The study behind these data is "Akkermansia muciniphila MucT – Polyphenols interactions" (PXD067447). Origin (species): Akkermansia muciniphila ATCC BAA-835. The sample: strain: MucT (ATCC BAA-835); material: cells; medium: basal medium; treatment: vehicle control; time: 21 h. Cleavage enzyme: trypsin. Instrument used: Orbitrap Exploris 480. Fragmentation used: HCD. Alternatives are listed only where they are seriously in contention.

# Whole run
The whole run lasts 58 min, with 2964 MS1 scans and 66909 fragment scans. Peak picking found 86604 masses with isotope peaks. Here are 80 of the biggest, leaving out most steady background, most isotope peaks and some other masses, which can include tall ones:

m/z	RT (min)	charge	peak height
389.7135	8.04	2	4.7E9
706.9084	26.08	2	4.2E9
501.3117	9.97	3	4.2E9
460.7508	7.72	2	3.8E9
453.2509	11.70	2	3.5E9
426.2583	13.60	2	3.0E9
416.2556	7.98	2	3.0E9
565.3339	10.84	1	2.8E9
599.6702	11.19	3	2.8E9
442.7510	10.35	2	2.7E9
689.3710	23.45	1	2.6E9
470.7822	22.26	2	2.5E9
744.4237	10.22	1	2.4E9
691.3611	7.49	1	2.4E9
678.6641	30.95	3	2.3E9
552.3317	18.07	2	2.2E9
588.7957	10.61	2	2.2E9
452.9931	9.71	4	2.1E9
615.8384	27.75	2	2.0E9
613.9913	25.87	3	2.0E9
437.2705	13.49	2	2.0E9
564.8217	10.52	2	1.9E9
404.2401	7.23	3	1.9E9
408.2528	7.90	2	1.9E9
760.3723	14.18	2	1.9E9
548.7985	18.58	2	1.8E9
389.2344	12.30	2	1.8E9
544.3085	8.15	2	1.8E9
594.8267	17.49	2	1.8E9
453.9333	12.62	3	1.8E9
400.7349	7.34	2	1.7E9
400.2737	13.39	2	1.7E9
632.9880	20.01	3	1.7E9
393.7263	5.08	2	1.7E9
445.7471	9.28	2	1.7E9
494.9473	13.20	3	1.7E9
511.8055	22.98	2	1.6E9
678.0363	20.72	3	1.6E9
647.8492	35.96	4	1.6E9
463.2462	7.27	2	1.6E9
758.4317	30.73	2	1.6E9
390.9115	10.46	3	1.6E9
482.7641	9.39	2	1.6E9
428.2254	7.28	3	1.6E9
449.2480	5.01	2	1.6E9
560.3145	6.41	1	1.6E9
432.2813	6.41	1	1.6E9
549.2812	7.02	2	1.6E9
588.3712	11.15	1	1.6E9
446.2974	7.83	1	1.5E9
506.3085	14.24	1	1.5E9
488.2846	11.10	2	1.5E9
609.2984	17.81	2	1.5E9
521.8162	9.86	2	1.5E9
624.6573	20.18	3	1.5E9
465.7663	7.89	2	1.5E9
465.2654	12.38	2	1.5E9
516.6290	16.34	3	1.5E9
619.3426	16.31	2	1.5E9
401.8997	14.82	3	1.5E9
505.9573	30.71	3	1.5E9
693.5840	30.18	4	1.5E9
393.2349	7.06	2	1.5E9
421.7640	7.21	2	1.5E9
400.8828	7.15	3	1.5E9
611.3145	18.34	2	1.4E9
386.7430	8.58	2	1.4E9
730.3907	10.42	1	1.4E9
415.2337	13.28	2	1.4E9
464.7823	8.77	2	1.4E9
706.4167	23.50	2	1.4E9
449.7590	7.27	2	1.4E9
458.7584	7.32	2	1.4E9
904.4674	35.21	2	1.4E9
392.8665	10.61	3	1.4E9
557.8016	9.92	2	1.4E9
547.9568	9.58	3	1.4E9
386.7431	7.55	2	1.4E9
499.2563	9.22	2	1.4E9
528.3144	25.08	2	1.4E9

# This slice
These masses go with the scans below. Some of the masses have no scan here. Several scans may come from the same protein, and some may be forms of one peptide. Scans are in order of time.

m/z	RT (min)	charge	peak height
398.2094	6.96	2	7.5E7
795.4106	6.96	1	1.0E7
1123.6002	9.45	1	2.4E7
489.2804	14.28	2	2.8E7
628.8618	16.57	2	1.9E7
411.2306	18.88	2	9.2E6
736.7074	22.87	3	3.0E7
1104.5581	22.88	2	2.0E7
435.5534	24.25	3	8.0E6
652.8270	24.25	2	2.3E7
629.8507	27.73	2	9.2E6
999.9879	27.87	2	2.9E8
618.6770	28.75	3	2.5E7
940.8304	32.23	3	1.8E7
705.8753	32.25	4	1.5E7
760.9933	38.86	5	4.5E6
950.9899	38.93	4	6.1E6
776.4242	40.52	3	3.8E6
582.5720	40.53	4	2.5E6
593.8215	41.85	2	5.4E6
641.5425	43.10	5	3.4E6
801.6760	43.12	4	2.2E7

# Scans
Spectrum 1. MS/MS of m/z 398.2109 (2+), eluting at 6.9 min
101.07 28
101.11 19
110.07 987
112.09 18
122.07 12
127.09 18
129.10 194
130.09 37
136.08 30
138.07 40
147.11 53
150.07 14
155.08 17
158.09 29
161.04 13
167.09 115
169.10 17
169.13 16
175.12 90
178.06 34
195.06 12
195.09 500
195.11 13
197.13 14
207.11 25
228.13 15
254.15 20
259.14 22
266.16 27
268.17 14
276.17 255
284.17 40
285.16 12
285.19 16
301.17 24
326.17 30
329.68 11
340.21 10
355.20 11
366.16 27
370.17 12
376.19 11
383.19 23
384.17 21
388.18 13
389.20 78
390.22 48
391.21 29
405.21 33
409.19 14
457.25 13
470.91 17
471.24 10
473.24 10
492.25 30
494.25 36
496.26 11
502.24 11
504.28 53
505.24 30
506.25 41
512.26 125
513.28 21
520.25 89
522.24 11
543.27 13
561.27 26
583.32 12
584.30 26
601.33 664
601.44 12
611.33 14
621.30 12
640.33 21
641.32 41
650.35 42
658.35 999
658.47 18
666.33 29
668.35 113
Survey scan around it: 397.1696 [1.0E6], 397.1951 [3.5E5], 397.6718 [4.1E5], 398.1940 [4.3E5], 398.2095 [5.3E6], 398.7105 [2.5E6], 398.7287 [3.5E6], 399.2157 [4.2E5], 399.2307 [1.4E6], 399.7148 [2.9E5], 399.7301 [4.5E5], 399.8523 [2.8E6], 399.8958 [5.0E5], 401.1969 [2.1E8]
Ions assigned: 175.12 is y1; 276.17 is y2; 405.21 is y3; 504.28 is y4; 601.33 is y5; 301.17 is y5 2+; 658.35 is y6; 329.68 is y6 2+; 195.09 is b2; 391.21 is b4; 520.25 is b5; 621.30 is b6; 158.09 is y1-NH3; 259.14 is y2-NH3; 388.18 is y3-NH3; 583.32 is y5-H2O; 584.30 is y5-NH3; 641.32 is y6-NH3; 502.24 is b5-H2O; 167.09 is a2; 389.20 is parent-H2O 2+; 127.09 is int. GP-CO; 155.08 is int. GP; 169.13 is int. PV-CO; 197.13 is int. PV; 254.15 is int. GPV; 326.17 is int. PVE; 383.19 is int. GPVE; 110.07 is imm. H; 112.09 is imm. R-NH3
Proposed peptide: HGPVETR (confidence 99%)
Likely also present: KGVPMHK/2 at m/z 398.73, with 147.11 is y1; 284.17 is y2; 285.19 is b3; 512.26 is y4; 513.28 is b5; 611.33 is y5; 650.35 is b6; 668.35 is y6

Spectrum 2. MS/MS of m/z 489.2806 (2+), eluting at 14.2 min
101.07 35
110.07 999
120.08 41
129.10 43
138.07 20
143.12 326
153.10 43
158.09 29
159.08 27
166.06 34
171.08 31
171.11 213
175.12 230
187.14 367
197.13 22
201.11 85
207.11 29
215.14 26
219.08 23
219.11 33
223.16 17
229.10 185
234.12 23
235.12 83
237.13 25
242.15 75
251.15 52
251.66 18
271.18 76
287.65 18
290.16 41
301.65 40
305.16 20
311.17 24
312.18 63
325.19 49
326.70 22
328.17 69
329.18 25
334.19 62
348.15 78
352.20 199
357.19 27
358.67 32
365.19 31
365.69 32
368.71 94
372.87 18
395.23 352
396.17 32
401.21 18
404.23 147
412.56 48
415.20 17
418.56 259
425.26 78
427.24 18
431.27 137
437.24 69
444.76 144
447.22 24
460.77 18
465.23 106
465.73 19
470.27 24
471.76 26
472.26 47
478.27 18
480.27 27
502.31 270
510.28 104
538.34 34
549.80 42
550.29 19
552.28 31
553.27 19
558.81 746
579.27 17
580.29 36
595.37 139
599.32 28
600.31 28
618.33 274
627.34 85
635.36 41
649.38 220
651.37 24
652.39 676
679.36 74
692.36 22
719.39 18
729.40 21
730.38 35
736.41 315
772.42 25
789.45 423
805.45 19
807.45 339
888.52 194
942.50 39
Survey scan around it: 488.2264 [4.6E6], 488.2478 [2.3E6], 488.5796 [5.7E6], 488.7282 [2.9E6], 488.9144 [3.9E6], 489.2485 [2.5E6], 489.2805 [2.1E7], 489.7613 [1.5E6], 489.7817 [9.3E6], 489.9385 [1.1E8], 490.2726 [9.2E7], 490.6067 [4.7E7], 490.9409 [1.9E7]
Ions assigned: 175.12 is y1; 431.27 is y4; 502.31 is y5; 251.66 is y5 2+; 649.38 is y6; 325.19 is y6 2+; 736.41 is y7; 368.71 is y7 2+; 807.45 is y8; 404.23 is y8 2+; 460.77 is y9 2+; 171.11 is b2; 242.15 is b3; 329.18 is b4; 158.09 is y1-NH3; 719.39 is y7-NH3; 153.10 is b2-H2O; 311.17 is b4-H2O; 143.12 is a2; 480.27 is parent-H2O 2+; 120.08 is imm. F
Proposed peptide: GLASFAGAKR (confidence 99%)
Likely also present: TLHPMVHGGLLHR/3 at m/z 489.94, with 215.14 is b2; 312.18 is y2; 352.20 is b3; 425.26 is y3; 538.34 is y4; 580.29 is b5; 595.37 is y5; 652.39 is y6; 679.36 is b6; 789.45 is y7; 888.52 is y8

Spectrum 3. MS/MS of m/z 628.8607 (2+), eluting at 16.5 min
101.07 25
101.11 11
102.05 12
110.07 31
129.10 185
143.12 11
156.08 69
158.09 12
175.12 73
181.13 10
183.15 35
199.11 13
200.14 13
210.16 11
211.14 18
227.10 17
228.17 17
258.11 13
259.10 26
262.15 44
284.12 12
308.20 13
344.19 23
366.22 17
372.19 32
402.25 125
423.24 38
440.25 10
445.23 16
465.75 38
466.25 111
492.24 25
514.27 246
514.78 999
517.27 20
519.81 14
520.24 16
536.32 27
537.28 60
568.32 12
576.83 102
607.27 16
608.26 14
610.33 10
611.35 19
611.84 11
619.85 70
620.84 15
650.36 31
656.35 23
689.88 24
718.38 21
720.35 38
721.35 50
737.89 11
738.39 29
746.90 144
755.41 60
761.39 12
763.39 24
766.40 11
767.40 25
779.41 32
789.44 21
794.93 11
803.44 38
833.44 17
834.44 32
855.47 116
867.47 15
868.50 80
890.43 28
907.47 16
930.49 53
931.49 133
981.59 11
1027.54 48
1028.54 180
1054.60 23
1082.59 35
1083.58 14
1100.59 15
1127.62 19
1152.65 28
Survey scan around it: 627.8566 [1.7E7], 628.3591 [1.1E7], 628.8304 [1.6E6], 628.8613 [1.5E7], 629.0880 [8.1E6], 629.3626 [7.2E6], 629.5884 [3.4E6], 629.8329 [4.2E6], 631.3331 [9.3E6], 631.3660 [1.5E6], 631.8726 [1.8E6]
Ions assigned: 175.12 is y1; 402.25 is y4; 517.27 is y5; 259.10 is b3; 372.19 is b4; 855.47 is b8; 1082.59 is b11; 158.09 is y1-NH3; 656.35 is y6-NH3; 755.41 is y7-NH3; 868.50 is y8-NH3; 981.59 is y9-NH3; 344.19 is a4; 1054.60 is a11; 619.85 is parent-H2O 2+
Proposed peptide: GSNIIVRDGGLR (confidence 90%)
Likely also present: KVPPIIDTESR/2 at m/z 627.86, with 228.17 is b2; 262.15 is y2; 492.24 is y4; 607.27 is y5; 720.35 is y6; 833.44 is y7; 930.49 is y8; 1027.54 is y9

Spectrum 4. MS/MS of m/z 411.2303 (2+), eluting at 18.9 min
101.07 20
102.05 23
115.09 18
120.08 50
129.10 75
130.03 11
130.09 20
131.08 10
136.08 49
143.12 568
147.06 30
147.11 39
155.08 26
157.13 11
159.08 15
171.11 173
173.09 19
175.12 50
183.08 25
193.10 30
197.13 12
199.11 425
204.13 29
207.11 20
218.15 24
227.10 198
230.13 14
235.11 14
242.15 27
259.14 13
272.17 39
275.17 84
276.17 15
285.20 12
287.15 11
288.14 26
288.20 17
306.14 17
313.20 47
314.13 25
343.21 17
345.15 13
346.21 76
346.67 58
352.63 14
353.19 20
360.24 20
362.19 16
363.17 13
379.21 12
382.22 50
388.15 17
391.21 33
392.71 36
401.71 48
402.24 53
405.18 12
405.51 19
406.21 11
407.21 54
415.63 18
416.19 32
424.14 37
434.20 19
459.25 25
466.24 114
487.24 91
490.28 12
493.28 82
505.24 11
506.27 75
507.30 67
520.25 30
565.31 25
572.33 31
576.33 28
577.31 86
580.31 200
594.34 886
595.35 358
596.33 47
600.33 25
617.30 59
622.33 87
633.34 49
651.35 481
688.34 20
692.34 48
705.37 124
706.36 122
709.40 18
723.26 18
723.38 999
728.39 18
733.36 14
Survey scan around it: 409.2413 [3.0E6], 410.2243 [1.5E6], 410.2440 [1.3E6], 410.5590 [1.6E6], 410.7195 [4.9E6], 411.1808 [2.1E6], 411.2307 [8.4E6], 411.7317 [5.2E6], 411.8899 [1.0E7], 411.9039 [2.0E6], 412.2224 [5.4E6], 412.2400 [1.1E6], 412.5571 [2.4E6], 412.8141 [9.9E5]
Against scan 2, this peptide measures about 156.10 Da lighter. Shared peaks include that scan's b2 and b3. Moved by the same mass: scan 2's y4 to 275.17 (y3 here), y5 to 346.21 (y4 here), y6 to 493.28 (y5 here), y7 to 580.31 (y6 here), y8 to 651.35 (y7 here).
Ions assigned: 147.11 is y1; 218.15 is y2; 275.17 is y3; 346.21 is y4; 493.28 is y5; 580.31 is y6; 651.35 is y7; 171.11 is b2; 242.15 is b3; 129.10 is y1-H2O; 130.09 is y1-NH3; 633.34 is y7-H2O; 143.12 is a2; 288.14 is int. ASF-H2O; 306.14 is int. ASF; 363.17 is int. SFAG; 120.08 is imm. F
Proposed peptide: GLASFAGAK (confidence 99%)

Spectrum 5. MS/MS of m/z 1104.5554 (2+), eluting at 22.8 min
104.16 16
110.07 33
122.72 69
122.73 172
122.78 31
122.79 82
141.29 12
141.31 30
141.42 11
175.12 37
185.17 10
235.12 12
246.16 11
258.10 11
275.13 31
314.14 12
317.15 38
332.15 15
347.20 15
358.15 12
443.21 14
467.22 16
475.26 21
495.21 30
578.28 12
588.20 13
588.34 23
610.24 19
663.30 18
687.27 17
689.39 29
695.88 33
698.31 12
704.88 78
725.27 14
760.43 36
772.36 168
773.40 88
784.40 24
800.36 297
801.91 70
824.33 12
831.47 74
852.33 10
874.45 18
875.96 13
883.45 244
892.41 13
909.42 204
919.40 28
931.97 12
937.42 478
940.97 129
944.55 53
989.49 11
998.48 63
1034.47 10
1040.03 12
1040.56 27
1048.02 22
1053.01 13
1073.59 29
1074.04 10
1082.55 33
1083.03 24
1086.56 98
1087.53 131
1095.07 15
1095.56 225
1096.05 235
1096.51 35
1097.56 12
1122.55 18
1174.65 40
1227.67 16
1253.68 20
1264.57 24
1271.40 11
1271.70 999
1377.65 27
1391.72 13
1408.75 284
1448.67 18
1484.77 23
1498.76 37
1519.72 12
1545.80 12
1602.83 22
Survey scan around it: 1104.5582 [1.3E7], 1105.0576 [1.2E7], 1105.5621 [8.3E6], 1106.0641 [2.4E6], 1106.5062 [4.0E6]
Ions assigned: 175.12 is y1; 246.16 is y2; 347.20 is y3; 475.26 is y4; 588.34 is y5; 689.39 is y6; 760.43 is y7; 831.47 is y8; 944.55 is y9; 1073.59 is y10; 1174.65 is y11; 1271.70 is y12; 1408.75 is y13; 704.88 is y13 2+; 773.40 is y14 2+; 1602.83 is y15; 801.91 is y15 2+; 883.45 is y16 2+; 940.97 is y17 2+; 998.48 is y18 2+; 1048.02 is y19 2+; 443.21 is b4; 663.30 is b6; 800.36 is b7; 937.42 is b8; 1034.47 is b9; 1264.57 is b11; 1377.65 is b12; 1519.72 is b14; 1253.68 is y12-H2O; 1391.72 is y13-NH3; 695.88 is y13-H2O 2+; 874.45 is y16-H2O 2+; 931.97 is y17-H2O 2+; 919.40 is b8-H2O; 185.17 is a2; 772.36 is a7; 909.42 is a8; 1095.56 is parent-H2O 2+; 1096.05 is parent-NH3 2+; 235.12 is int. HP; 275.13 is int. HH; 332.15 is int. GHH; 358.15 is int. YGH; 495.21 is int. YGHH; 110.07 is imm. H
Proposed peptide: IVDDYGHHPTEIAATLQTAR (confidence 99%)

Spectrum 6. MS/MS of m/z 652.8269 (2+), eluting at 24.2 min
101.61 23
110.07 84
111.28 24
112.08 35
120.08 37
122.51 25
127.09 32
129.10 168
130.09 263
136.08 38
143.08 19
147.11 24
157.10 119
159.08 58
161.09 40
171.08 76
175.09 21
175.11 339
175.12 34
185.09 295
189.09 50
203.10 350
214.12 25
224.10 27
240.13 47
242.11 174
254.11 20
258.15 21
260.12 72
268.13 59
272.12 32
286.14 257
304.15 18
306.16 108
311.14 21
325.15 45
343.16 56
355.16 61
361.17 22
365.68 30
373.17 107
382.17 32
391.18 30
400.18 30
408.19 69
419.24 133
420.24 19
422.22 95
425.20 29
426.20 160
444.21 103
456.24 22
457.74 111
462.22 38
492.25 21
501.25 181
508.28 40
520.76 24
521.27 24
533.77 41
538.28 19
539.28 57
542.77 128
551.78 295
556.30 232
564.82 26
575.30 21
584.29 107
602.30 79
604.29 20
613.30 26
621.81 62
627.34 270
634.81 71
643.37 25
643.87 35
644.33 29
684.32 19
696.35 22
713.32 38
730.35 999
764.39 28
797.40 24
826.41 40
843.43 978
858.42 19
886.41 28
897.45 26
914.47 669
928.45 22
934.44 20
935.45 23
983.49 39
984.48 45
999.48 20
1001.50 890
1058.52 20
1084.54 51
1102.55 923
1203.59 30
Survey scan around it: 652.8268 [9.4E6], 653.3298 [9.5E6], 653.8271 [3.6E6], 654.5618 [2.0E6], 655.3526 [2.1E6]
Ions assigned: 306.16 is y2; 419.24 is y3; 556.30 is y4; 627.34 is y5; 730.35 is y6; 365.68 is y6 2+; 843.43 is y7; 422.22 is y7 2+; 914.47 is y8; 457.74 is y8 2+; 1001.50 is y9; 501.25 is y9 2+; 1102.55 is y10; 551.78 is y10 2+; 1203.59 is y11; 602.30 is y11 2+; 203.10 is b2; 304.15 is b3; 391.18 is b4; 462.22 is b5; 575.30 is b6; 886.41 is b9; 999.48 is b10; 713.32 is y6-NH3; 826.41 is y7-NH3; 897.45 is y8-NH3; 983.49 is y9-H2O; 984.48 is y9-NH3; 492.25 is y9-H2O 2+; 1084.54 is y10-H2O; 542.77 is y10-H2O 2+; 185.09 is b2-H2O; 286.14 is b3-H2O; 373.17 is b4-H2O; 444.21 is b5-H2O; 175.11 is a2; 159.08 is int. SA; 161.09 is int. TS-CO; 171.08 is int. TS-H2O; 189.09 is int. TS; 242.11 is int. TSA-H2O; 260.12 is int. TSA; 361.17 is int. TTSA; 425.20 is int. LCAH; 110.07 is imm. H
Proposed peptide: TTTSALCAHLMR (confidence 99%)

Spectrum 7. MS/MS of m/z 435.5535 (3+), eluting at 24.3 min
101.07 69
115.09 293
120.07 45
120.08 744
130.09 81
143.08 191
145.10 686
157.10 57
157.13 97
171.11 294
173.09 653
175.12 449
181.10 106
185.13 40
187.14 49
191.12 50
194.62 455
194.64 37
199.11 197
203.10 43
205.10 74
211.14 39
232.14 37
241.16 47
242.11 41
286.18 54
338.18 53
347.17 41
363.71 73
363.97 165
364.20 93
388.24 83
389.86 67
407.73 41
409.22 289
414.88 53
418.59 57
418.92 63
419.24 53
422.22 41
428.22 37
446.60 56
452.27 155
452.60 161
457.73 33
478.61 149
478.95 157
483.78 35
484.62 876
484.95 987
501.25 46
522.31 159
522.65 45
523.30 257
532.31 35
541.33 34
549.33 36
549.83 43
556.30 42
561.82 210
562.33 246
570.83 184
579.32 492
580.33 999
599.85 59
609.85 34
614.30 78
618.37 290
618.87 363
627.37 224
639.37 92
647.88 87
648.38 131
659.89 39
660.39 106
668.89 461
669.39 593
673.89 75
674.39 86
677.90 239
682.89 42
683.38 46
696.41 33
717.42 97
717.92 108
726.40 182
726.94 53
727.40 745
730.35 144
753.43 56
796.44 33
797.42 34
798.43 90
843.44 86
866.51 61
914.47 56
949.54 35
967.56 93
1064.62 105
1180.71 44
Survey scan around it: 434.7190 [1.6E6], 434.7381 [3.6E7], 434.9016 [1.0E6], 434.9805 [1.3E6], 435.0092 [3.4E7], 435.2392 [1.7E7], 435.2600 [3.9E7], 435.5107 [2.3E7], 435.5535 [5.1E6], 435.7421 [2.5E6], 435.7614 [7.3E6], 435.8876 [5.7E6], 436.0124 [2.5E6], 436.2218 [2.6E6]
Same neutral mass as scan 6, in a different charge state and at about the same time. The peaks in common include scan 6's y3, y4, y6, y7, y7 2+, y8, y8 2+ and y9 2+.
Ions assigned: 175.12 is y1; 419.24 is y3; 556.30 is y4; 730.35 is y6; 843.44 is y7; 422.22 is y7 2+; 914.47 is y8; 457.73 is y8 2+; 501.25 is y9 2+; 203.10 is b2
Proposed peptide: TTTSALCAHLMR (confidence 90%)
Likely also present: AAFGIAYR/2 at m/z 434.74, with 143.08 is b2; 338.18 is y2; 347.17 is b4; 409.22 is y3; 522.31 is y4; 579.32 is y5

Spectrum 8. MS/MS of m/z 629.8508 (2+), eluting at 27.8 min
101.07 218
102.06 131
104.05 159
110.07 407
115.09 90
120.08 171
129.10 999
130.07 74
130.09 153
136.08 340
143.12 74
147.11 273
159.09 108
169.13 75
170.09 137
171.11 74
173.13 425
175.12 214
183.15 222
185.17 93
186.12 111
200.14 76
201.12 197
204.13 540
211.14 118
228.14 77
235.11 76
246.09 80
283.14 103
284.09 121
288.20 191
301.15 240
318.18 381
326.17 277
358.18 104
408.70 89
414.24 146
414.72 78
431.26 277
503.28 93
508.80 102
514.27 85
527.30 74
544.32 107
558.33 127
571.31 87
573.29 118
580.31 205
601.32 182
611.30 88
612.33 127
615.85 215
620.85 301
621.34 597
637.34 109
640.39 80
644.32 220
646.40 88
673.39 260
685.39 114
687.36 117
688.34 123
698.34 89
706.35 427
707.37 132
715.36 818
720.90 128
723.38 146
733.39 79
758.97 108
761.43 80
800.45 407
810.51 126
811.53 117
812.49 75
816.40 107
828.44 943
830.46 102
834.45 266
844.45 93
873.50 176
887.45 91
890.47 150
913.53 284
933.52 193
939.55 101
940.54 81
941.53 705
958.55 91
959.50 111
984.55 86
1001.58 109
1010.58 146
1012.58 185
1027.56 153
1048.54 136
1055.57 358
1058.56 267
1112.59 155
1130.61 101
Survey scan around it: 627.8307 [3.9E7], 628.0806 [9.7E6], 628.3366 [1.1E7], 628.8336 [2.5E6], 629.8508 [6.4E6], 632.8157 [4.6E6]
Ions assigned: 147.11 is y1; 204.13 is y2; 318.18 is y3; 431.26 is y4; 644.32 is b6; 715.36 is b7; 358.18 is b7 2+; 828.44 is b8; 414.72 is b8 2+; 941.53 is b9; 1055.57 is b10; 1112.59 is b11; 129.10 is y1-H2O; 130.09 is y1-NH3; 186.12 is y2-H2O; 301.15 is y3-NH3; 414.24 is y4-NH3; 800.45 is a8; 913.53 is a9; 620.85 is parent-H2O 2+; 621.34 is parent-NH3 2+; 102.06 is imm. E
Proposed peptide: RAECLAAILNGK (confidence 99%)

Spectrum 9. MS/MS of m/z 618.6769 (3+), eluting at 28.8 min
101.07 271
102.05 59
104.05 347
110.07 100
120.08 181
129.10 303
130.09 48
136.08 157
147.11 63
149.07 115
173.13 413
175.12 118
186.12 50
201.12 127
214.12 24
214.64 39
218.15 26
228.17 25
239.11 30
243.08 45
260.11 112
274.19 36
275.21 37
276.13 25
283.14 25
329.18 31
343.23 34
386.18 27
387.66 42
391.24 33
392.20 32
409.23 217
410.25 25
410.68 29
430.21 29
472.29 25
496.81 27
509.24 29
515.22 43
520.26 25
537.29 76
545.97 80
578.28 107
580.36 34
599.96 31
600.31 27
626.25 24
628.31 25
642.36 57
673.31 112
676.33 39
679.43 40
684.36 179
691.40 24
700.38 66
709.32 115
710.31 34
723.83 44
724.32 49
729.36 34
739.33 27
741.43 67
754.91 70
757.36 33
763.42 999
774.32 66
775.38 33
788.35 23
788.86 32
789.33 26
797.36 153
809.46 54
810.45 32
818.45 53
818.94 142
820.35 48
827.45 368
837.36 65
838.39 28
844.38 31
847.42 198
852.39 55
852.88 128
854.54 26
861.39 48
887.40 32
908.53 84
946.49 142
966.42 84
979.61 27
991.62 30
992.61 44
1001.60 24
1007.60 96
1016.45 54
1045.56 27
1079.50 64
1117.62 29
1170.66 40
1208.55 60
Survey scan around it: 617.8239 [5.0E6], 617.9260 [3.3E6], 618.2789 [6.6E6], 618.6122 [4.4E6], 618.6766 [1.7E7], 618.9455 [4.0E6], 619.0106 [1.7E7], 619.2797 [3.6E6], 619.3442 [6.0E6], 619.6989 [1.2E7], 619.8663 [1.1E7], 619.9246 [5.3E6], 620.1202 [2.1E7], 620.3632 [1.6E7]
Ions assigned: 175.12 is y1; 409.23 is y3; 537.29 is y4; 684.36 is y5; 847.42 is y6; 946.49 is y7; 1045.56 is y8; 763.42 is y12 2+; 827.45 is y13 2+; 201.12 is b2; 329.18 is b3; 809.46 is b7; 908.53 is b8; 1007.60 is b9; 1170.66 is b10; 392.20 is y3-NH3; 520.26 is y4-NH3; 754.91 is y12-NH3 2+; 818.94 is y13-NH3 2+; 173.13 is a2; 979.61 is a9; 276.13 is int. FQ; 679.43 is int. PNRLVV; 101.07 is imm. Q; 110.07 is imm. H; 120.08 is imm. F; 136.08 is imm. Y
Proposed peptide: SLQPNRLVVYFQPHR (confidence 99%)

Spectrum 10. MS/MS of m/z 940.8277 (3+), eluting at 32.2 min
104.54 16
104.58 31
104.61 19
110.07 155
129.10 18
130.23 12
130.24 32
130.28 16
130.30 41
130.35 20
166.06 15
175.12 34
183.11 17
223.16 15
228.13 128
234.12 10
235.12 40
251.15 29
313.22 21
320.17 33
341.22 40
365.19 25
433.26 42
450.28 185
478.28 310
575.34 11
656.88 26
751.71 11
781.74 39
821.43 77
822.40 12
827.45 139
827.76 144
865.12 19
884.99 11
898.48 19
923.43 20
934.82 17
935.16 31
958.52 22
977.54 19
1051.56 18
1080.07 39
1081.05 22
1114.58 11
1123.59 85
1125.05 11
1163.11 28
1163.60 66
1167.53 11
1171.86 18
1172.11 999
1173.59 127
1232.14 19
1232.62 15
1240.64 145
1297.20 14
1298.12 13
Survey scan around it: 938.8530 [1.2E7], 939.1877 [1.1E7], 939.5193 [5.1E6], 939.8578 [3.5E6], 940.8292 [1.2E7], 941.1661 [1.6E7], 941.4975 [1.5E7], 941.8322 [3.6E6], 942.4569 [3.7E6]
Ions assigned: 175.12 is y1; 656.88 is y13 2+; 884.99 is y17 2+; 958.52 is y18 2+; 1051.56 is y20 2+; 1080.07 is y21 2+; 1123.59 is y22 2+; 1172.11 is y23 2+; 1240.64 is y24 2+; 1297.20 is y25 2+; 865.12 is y25 3+; 228.13 is b3; 341.22 is b4; 478.28 is b5; 575.34 is b6; 1114.58 is y22-H2O 2+; 1163.11 is y23-H2O 2+; 1163.60 is y23-NH3 2+; 1232.14 is y24-NH3 2+; 313.22 is a4; 450.28 is a5; 934.82 is parent-H2O 3+; 935.16 is parent-NH3 3+; 223.16 is int. IH-CO; 235.12 is int. HP; 251.15 is int. IH; 110.07 is imm. H
Proposed peptide: GAVIHPSGGEFDVLEIQGNRLTAGAGVR (confidence 90%)

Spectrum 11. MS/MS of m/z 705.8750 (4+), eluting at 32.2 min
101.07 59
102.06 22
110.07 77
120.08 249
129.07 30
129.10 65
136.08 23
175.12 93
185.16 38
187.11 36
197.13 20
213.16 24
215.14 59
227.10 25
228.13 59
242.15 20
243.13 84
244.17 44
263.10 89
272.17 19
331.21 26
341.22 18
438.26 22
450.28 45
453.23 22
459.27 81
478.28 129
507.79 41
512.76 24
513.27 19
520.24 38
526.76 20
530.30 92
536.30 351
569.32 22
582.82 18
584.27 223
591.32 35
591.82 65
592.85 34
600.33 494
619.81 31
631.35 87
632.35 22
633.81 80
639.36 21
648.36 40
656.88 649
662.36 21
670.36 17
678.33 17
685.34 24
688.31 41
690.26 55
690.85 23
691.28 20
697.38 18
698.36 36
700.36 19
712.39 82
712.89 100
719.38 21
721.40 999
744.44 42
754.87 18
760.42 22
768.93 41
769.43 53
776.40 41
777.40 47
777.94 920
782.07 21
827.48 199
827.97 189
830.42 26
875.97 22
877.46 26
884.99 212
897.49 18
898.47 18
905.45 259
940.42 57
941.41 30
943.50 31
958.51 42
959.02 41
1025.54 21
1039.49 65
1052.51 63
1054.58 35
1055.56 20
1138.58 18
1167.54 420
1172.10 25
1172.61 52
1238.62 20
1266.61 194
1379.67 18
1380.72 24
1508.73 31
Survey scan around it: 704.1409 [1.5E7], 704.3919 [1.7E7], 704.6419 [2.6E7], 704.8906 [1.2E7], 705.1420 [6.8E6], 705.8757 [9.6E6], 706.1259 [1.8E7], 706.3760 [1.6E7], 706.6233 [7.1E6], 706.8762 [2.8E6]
Same neutral mass as scan 10, at another charge and at about the same time. The peaks in common include that scan's b3, b4, b5, y1, y13 2+, y17 2+, y18 2+ and y23 2+.
Ions assigned: 175.12 is y1; 331.21 is y3; 459.27 is y5; 530.30 is y6; 631.35 is y7; 744.44 is y8; 507.79 is y10 2+; 536.30 is y11 2+; 600.33 is y12 2+; 656.88 is y13 2+; 438.26 is y13 3+; 721.40 is y14 2+; 777.94 is y15 2+; 884.99 is y17 2+; 958.51 is y18 2+; 639.36 is y18 3+; 1172.10 is y23 2+; 129.07 is b2; 228.13 is b3; 341.22 is b4; 478.28 is b5; 662.36 is b7; 719.38 is b8; 776.40 is b9; 905.45 is b10; 453.23 is b10 2+; 1052.51 is b11; 526.76 is b11 2+; 1167.54 is b12; 584.27 is b12 2+; 1266.61 is b13; 633.81 is b13 2+; 1508.73 is b15; 754.87 is b15 2+; 513.27 is y6-NH3; 1054.58 is y11-NH3; 591.82 is y12-NH3 2+; 648.36 is y13-NH3 2+; 712.39 is y14-H2O 2+; 712.89 is y14-NH3 2+; 768.93 is y15-H2O 2+; 769.43 is y15-NH3 2+; 875.97 is y17-H2O 2+; 1172.61 is b23-H2O 2+; 101.07 is a2; 450.28 is a5; 877.46 is a10; 1238.62 is a13; 185.16 is int. VI-CO; 197.13 is int. LT-H2O; 213.16 is int. VI; 215.14 is int. LT; 242.15 is int. IQ; 243.13 is int. LE; 263.10 is int. FD; 102.06 is imm. E; 110.07 is imm. H; 120.08 is imm. F
Proposed peptide: GAVIHPSGGEFDVLEIQGNRLTAGAGVR (confidence 99%)

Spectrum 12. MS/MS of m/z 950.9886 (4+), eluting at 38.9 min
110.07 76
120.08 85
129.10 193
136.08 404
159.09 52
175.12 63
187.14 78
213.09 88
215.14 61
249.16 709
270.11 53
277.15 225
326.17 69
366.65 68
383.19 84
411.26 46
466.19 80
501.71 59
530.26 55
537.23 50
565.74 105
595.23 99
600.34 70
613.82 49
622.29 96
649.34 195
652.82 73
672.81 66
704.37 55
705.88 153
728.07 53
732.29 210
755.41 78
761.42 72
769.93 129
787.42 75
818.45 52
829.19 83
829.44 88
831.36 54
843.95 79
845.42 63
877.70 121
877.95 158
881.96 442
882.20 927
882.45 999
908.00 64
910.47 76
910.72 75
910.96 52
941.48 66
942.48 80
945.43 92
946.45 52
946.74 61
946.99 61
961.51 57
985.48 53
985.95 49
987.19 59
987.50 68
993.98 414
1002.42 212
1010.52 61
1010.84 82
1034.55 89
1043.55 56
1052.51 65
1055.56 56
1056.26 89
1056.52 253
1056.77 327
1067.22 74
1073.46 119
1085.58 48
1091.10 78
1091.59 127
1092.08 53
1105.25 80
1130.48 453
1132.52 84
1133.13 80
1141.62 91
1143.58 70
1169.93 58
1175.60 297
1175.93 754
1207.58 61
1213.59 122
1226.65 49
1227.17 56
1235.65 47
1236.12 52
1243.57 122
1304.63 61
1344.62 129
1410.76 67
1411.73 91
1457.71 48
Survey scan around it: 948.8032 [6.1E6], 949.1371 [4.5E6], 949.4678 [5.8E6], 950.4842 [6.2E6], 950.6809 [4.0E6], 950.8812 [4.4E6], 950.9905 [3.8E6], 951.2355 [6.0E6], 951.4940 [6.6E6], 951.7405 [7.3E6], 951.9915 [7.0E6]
Ions assigned: 175.12 is y1; 466.19 is y4; 595.23 is y5; 732.29 is y6; 366.65 is y6 2+; 831.36 is y7; 1002.42 is y9; 501.71 is y9 2+; 1073.46 is y10; 537.23 is y10 2+; 1130.48 is y11; 565.74 is y11 2+; 1243.57 is y12; 622.29 is y12 2+; 1344.62 is y13; 672.81 is y13 2+; 1457.71 is y14; 993.98 is y19 2+; 1010.52 is y29 3+; 1067.22 is y31 3+; 1175.60 is y34 3+; 881.96 is y34 4+; 277.15 is b2; 787.42 is b15 2+; 843.95 is b16 2+; 908.00 is b17 2+; 249.16 is a2; 946.74 is parent-NH3 4+; 270.11 is int. PGD; 326.17 is int. LPD; 383.19 is int. PDLG; 530.26 is int. PGDLF; 110.07 is imm. H; 120.08 is imm. F; 136.08 is imm. Y; 882.20 is y34 4+ iso1; 882.45 is y34 4+ iso2; 946.99 is parent-NH3 4+ iso1; 1175.93 is y34 3+ iso1
Proposed peptide: YLPDLGIAHHTIGNALKPGDLFLTLGAGNVHECGMR (confidence 90%)

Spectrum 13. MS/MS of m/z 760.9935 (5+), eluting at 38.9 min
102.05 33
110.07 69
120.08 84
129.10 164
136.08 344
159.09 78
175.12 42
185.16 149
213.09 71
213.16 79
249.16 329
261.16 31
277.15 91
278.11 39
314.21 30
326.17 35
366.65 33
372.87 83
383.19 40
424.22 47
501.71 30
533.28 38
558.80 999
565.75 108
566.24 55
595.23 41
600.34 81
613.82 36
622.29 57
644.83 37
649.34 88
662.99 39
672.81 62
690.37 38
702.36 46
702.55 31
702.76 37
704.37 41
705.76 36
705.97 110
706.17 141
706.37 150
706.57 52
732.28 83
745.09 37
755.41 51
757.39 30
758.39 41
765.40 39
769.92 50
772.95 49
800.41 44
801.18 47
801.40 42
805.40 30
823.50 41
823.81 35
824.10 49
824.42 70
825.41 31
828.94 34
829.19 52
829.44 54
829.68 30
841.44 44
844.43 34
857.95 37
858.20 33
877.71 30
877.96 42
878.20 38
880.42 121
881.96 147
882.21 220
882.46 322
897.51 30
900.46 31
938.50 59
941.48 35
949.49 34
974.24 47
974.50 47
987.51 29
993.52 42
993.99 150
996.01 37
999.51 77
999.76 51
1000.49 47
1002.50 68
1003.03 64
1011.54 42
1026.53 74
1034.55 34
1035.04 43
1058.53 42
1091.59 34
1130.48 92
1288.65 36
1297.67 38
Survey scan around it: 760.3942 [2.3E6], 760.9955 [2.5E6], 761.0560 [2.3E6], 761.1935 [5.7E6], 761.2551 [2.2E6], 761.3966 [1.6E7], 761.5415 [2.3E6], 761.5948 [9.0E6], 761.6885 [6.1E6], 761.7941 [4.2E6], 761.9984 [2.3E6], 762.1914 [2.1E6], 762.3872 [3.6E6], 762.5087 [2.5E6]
The same neutral mass as scan 12, in a different charge state and at about the same time. Shared peaks include scan 12's y6, y6 2+, y9 2+, y11, y11 2+, y12 2+, y13 2+ and y19 2+.
Ions assigned: 175.12 is y1; 595.23 is y5; 732.28 is y6; 366.65 is y6 2+; 501.71 is y9 2+; 1130.48 is y11; 565.75 is y11 2+; 622.29 is y12 2+; 672.81 is y13 2+; 993.99 is y19 2+; 662.99 is y19 3+; 705.76 is y34 5+; 277.15 is b2; 249.16 is a2; 757.39 is parent-H2O 5+; 326.17 is int. LPD; 383.19 is int. PDLG; 102.05 is imm. E; 110.07 is imm. H; 120.08 is imm. F; 136.08 is imm. Y; 705.97 is y34 5+ iso1; 706.17 is y34 5+ iso2; 706.37 is y34 5+ iso3
Proposed peptide: YLPDLGIAHHTIGNALKPGDLFLTLGAGNVHECGMR (confidence 90%)

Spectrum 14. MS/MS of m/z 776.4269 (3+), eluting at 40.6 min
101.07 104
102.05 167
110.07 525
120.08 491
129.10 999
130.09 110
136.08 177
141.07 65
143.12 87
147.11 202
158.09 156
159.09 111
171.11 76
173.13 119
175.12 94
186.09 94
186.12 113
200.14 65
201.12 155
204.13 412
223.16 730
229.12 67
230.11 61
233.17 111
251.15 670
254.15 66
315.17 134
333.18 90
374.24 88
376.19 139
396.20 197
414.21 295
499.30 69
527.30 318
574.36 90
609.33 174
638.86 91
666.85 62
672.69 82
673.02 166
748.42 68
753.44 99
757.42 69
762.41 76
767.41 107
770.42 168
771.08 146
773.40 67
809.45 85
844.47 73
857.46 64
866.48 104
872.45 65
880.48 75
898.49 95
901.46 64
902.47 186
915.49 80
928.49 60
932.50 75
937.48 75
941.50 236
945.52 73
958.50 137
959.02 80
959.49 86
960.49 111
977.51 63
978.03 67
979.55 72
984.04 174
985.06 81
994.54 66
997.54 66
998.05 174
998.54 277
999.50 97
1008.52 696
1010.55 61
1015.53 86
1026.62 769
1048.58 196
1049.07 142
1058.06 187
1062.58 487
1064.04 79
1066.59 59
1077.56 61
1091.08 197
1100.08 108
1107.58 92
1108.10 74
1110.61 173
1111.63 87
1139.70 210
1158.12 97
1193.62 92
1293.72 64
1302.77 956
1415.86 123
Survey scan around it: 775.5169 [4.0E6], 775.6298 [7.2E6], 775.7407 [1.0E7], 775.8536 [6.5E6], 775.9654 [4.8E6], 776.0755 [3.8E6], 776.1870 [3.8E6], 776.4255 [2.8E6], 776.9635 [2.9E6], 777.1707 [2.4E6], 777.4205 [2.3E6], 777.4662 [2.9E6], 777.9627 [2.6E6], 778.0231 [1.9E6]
Ions assigned: 147.11 is y1; 204.13 is y2; 333.18 is y3; 609.33 is y12 2+; 666.85 is y13 2+; 1107.58 is y21 2+; 1110.61 is b10; 941.50 is b18 2+; 998.05 is b19 2+; 1062.58 is b20 2+; 1091.08 is b21 2+; 129.10 is y1-H2O; 130.09 is y1-NH3; 186.12 is y2-H2O; 315.17 is y3-H2O; 958.50 is y10-NH3; 932.50 is b18-H2O 2+; 770.42 is parent-H2O 3+; 102.05 is imm. E; 998.54 is b19 2+ iso1
Proposed peptide: IARDLALLEDLERTAGGSLEGK (confidence 90%)
Likely also present: HIYLPELLSINIK/2 at m/z 776.96, with 251.15 is b2; 374.24 is y3; 414.21 is b3; 527.30 is b4; 574.36 is y5; 866.48 is b7; 1026.62 is y9; 1066.59 is b9; 1139.70 is y10; 1293.72 is b11; 1302.77 is y11; 1415.86 is y12

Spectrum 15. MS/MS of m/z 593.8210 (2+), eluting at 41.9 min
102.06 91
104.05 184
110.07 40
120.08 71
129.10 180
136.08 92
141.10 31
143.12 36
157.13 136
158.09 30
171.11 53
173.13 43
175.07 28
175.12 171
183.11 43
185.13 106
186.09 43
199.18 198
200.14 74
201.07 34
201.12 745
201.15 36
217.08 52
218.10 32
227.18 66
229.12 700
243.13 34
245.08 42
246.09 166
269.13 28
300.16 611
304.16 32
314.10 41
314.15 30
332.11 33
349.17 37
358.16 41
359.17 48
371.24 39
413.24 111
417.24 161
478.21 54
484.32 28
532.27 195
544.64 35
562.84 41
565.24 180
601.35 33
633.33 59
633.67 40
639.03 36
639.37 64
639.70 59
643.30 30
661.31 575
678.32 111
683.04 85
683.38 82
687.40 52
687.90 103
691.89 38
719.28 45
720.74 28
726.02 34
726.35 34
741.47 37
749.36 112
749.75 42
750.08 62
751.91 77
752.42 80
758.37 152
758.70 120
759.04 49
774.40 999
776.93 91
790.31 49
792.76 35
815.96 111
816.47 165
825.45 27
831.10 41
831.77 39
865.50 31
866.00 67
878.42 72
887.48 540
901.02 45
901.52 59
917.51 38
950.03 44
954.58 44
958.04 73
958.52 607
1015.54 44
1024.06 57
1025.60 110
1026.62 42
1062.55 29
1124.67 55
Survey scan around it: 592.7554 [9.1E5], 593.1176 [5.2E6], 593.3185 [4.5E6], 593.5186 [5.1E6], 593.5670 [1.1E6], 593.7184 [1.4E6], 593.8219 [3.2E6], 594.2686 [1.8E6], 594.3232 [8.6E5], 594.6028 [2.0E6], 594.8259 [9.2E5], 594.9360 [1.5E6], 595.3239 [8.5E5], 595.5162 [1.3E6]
Ions assigned: 175.12 is y1; 304.16 is y2; 417.24 is y3; 532.27 is y4; 661.31 is y5; 774.40 is y6; 887.48 is y7; 958.52 is y8; 229.12 is b2; 300.16 is b3; 413.24 is b4; 158.09 is y1-NH3; 643.30 is y5-H2O; 201.12 is a2; 157.13 is int. LA-CO; 185.13 is int. LA; 199.18 is int. LL-CO; 217.08 is int. ED-CO; 227.18 is int. LL; 243.13 is int. LE; 245.08 is int. ED; 358.16 is int. LED; 102.06 is imm. E
Proposed peptide: DLALLEDLER (confidence 99%)

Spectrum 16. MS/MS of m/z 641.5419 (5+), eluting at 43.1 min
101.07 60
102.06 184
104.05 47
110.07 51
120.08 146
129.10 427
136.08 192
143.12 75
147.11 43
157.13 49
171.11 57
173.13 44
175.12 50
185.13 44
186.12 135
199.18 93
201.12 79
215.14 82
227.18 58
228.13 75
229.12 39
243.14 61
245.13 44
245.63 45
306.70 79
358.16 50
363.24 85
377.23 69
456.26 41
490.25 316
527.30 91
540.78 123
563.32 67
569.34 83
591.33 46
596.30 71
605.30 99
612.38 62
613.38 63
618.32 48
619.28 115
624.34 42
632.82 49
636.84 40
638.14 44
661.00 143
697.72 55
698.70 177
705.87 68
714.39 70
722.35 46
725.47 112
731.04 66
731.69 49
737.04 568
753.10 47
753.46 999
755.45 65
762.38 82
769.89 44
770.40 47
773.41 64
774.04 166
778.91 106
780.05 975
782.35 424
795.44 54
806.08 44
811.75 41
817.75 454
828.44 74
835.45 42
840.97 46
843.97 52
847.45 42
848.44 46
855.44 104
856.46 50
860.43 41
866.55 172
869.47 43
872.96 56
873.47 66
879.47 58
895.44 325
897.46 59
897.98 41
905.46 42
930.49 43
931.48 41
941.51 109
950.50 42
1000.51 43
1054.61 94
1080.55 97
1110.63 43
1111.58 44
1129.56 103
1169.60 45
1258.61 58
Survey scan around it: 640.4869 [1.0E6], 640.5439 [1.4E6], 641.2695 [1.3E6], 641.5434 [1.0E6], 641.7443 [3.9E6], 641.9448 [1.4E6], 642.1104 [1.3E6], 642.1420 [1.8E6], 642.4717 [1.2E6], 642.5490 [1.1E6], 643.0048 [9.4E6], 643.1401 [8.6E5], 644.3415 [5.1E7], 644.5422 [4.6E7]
Relative to scan 14, the neutral mass is about 876.41 Da heavier. Shared peaks include scan 14's b10 and b18 2+. Moved by the same mass: scan 14's y2 to 1080.55 (y9 here).
Ions assigned: 175.12 is y1; 490.25 is y4; 245.63 is y4 2+; 619.28 is y5; 782.35 is y6; 895.44 is y7; 1080.55 is y9; 540.78 is y9 2+; 605.30 is y10 2+; 762.38 is y14 2+; 661.00 is y18 3+; 698.70 is y19 3+; 737.04 is y20 3+; 780.05 is y21 3+; 817.75 is y22 3+; 855.44 is y23 3+; 185.13 is b2; 456.26 is b4; 569.34 is b5; 753.46 is b7; 377.23 is b7 2+; 866.55 is b8; 1110.63 is b10; 840.97 is b15 2+; 869.47 is b16 2+; 897.98 is b17 2+; 941.51 is b18 2+; 245.13 is y2-NH3; 596.30 is y10-H2O 2+; 157.13 is a2; 725.47 is a7; 638.14 is parent-NH3 5+; 173.13 is int. SL-CO; 186.12 is int. GK; 199.18 is int. LL-CO; 201.12 is int. SL; 215.14 is int. LE-CO; 227.18 is int. LL; 229.12 is int. DL; 243.14 is int. LE; 358.16 is int. LED; 102.06 is imm. E; 104.05 is imm. M; 136.08 is imm. Y
Proposed peptide: IARDLALLEDLERTAGGSLEGKLYEPMSR (confidence 99%)

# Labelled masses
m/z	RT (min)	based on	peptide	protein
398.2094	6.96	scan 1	HGPVETR	murB
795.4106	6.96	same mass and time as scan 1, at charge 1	HGPVETR	murB
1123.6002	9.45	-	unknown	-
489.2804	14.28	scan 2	GLASFAGAKR	murB
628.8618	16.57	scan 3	GSNIIVRDGGLR	murB
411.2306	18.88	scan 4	GLASFAGAK	murB
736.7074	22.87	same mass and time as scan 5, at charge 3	IVDDYGHHPTEIAATLQTAR	murB
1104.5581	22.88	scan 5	IVDDYGHHPTEIAATLQTAR	murB
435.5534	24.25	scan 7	TTTSALCAHLMR	murB
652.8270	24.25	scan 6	TTTSALCAHLMR	murB
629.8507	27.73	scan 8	RAECLAAILNGK	murB
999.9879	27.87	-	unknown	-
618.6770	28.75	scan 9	SLQPNRLVVYFQPHR	murB
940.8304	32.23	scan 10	GAVIHPSGGEFDVLEIQGNRLTAGAGVR	murB
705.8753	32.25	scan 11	GAVIHPSGGEFDVLEIQGNRLTAGAGVR	murB
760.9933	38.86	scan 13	YLPDLGIAHHTIGNALKPGDLFLTLGAGNVHECGMR	murB
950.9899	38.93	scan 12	YLPDLGIAHHTIGNALKPGDLFLTLGAGNVHECGMR	murB
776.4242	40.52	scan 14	IARDLALLEDLERTAGGSLEGK	murB
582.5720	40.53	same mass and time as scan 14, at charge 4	IARDLALLEDLERTAGGSLEGK	murB
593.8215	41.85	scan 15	DLALLEDLER	murB
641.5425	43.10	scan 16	IARDLALLEDLERTAGGSLEGKLYEPMSR	murB
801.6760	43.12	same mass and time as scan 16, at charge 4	IARDLALLEDLERTAGGSLEGKLYEPMSR	murB

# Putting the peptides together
- Scans 1, 2, 3, 4, 5, 6, 7, 8, 9, 10, 11, 12, 13, 14, 15 and 16: 13 peptides of Multifunctional fusion protein (murB, B2UPW2). These scans cover residues 104-115, 127-138, 309-318, 331-365, 414-485 and 527-566 of its 765 residues.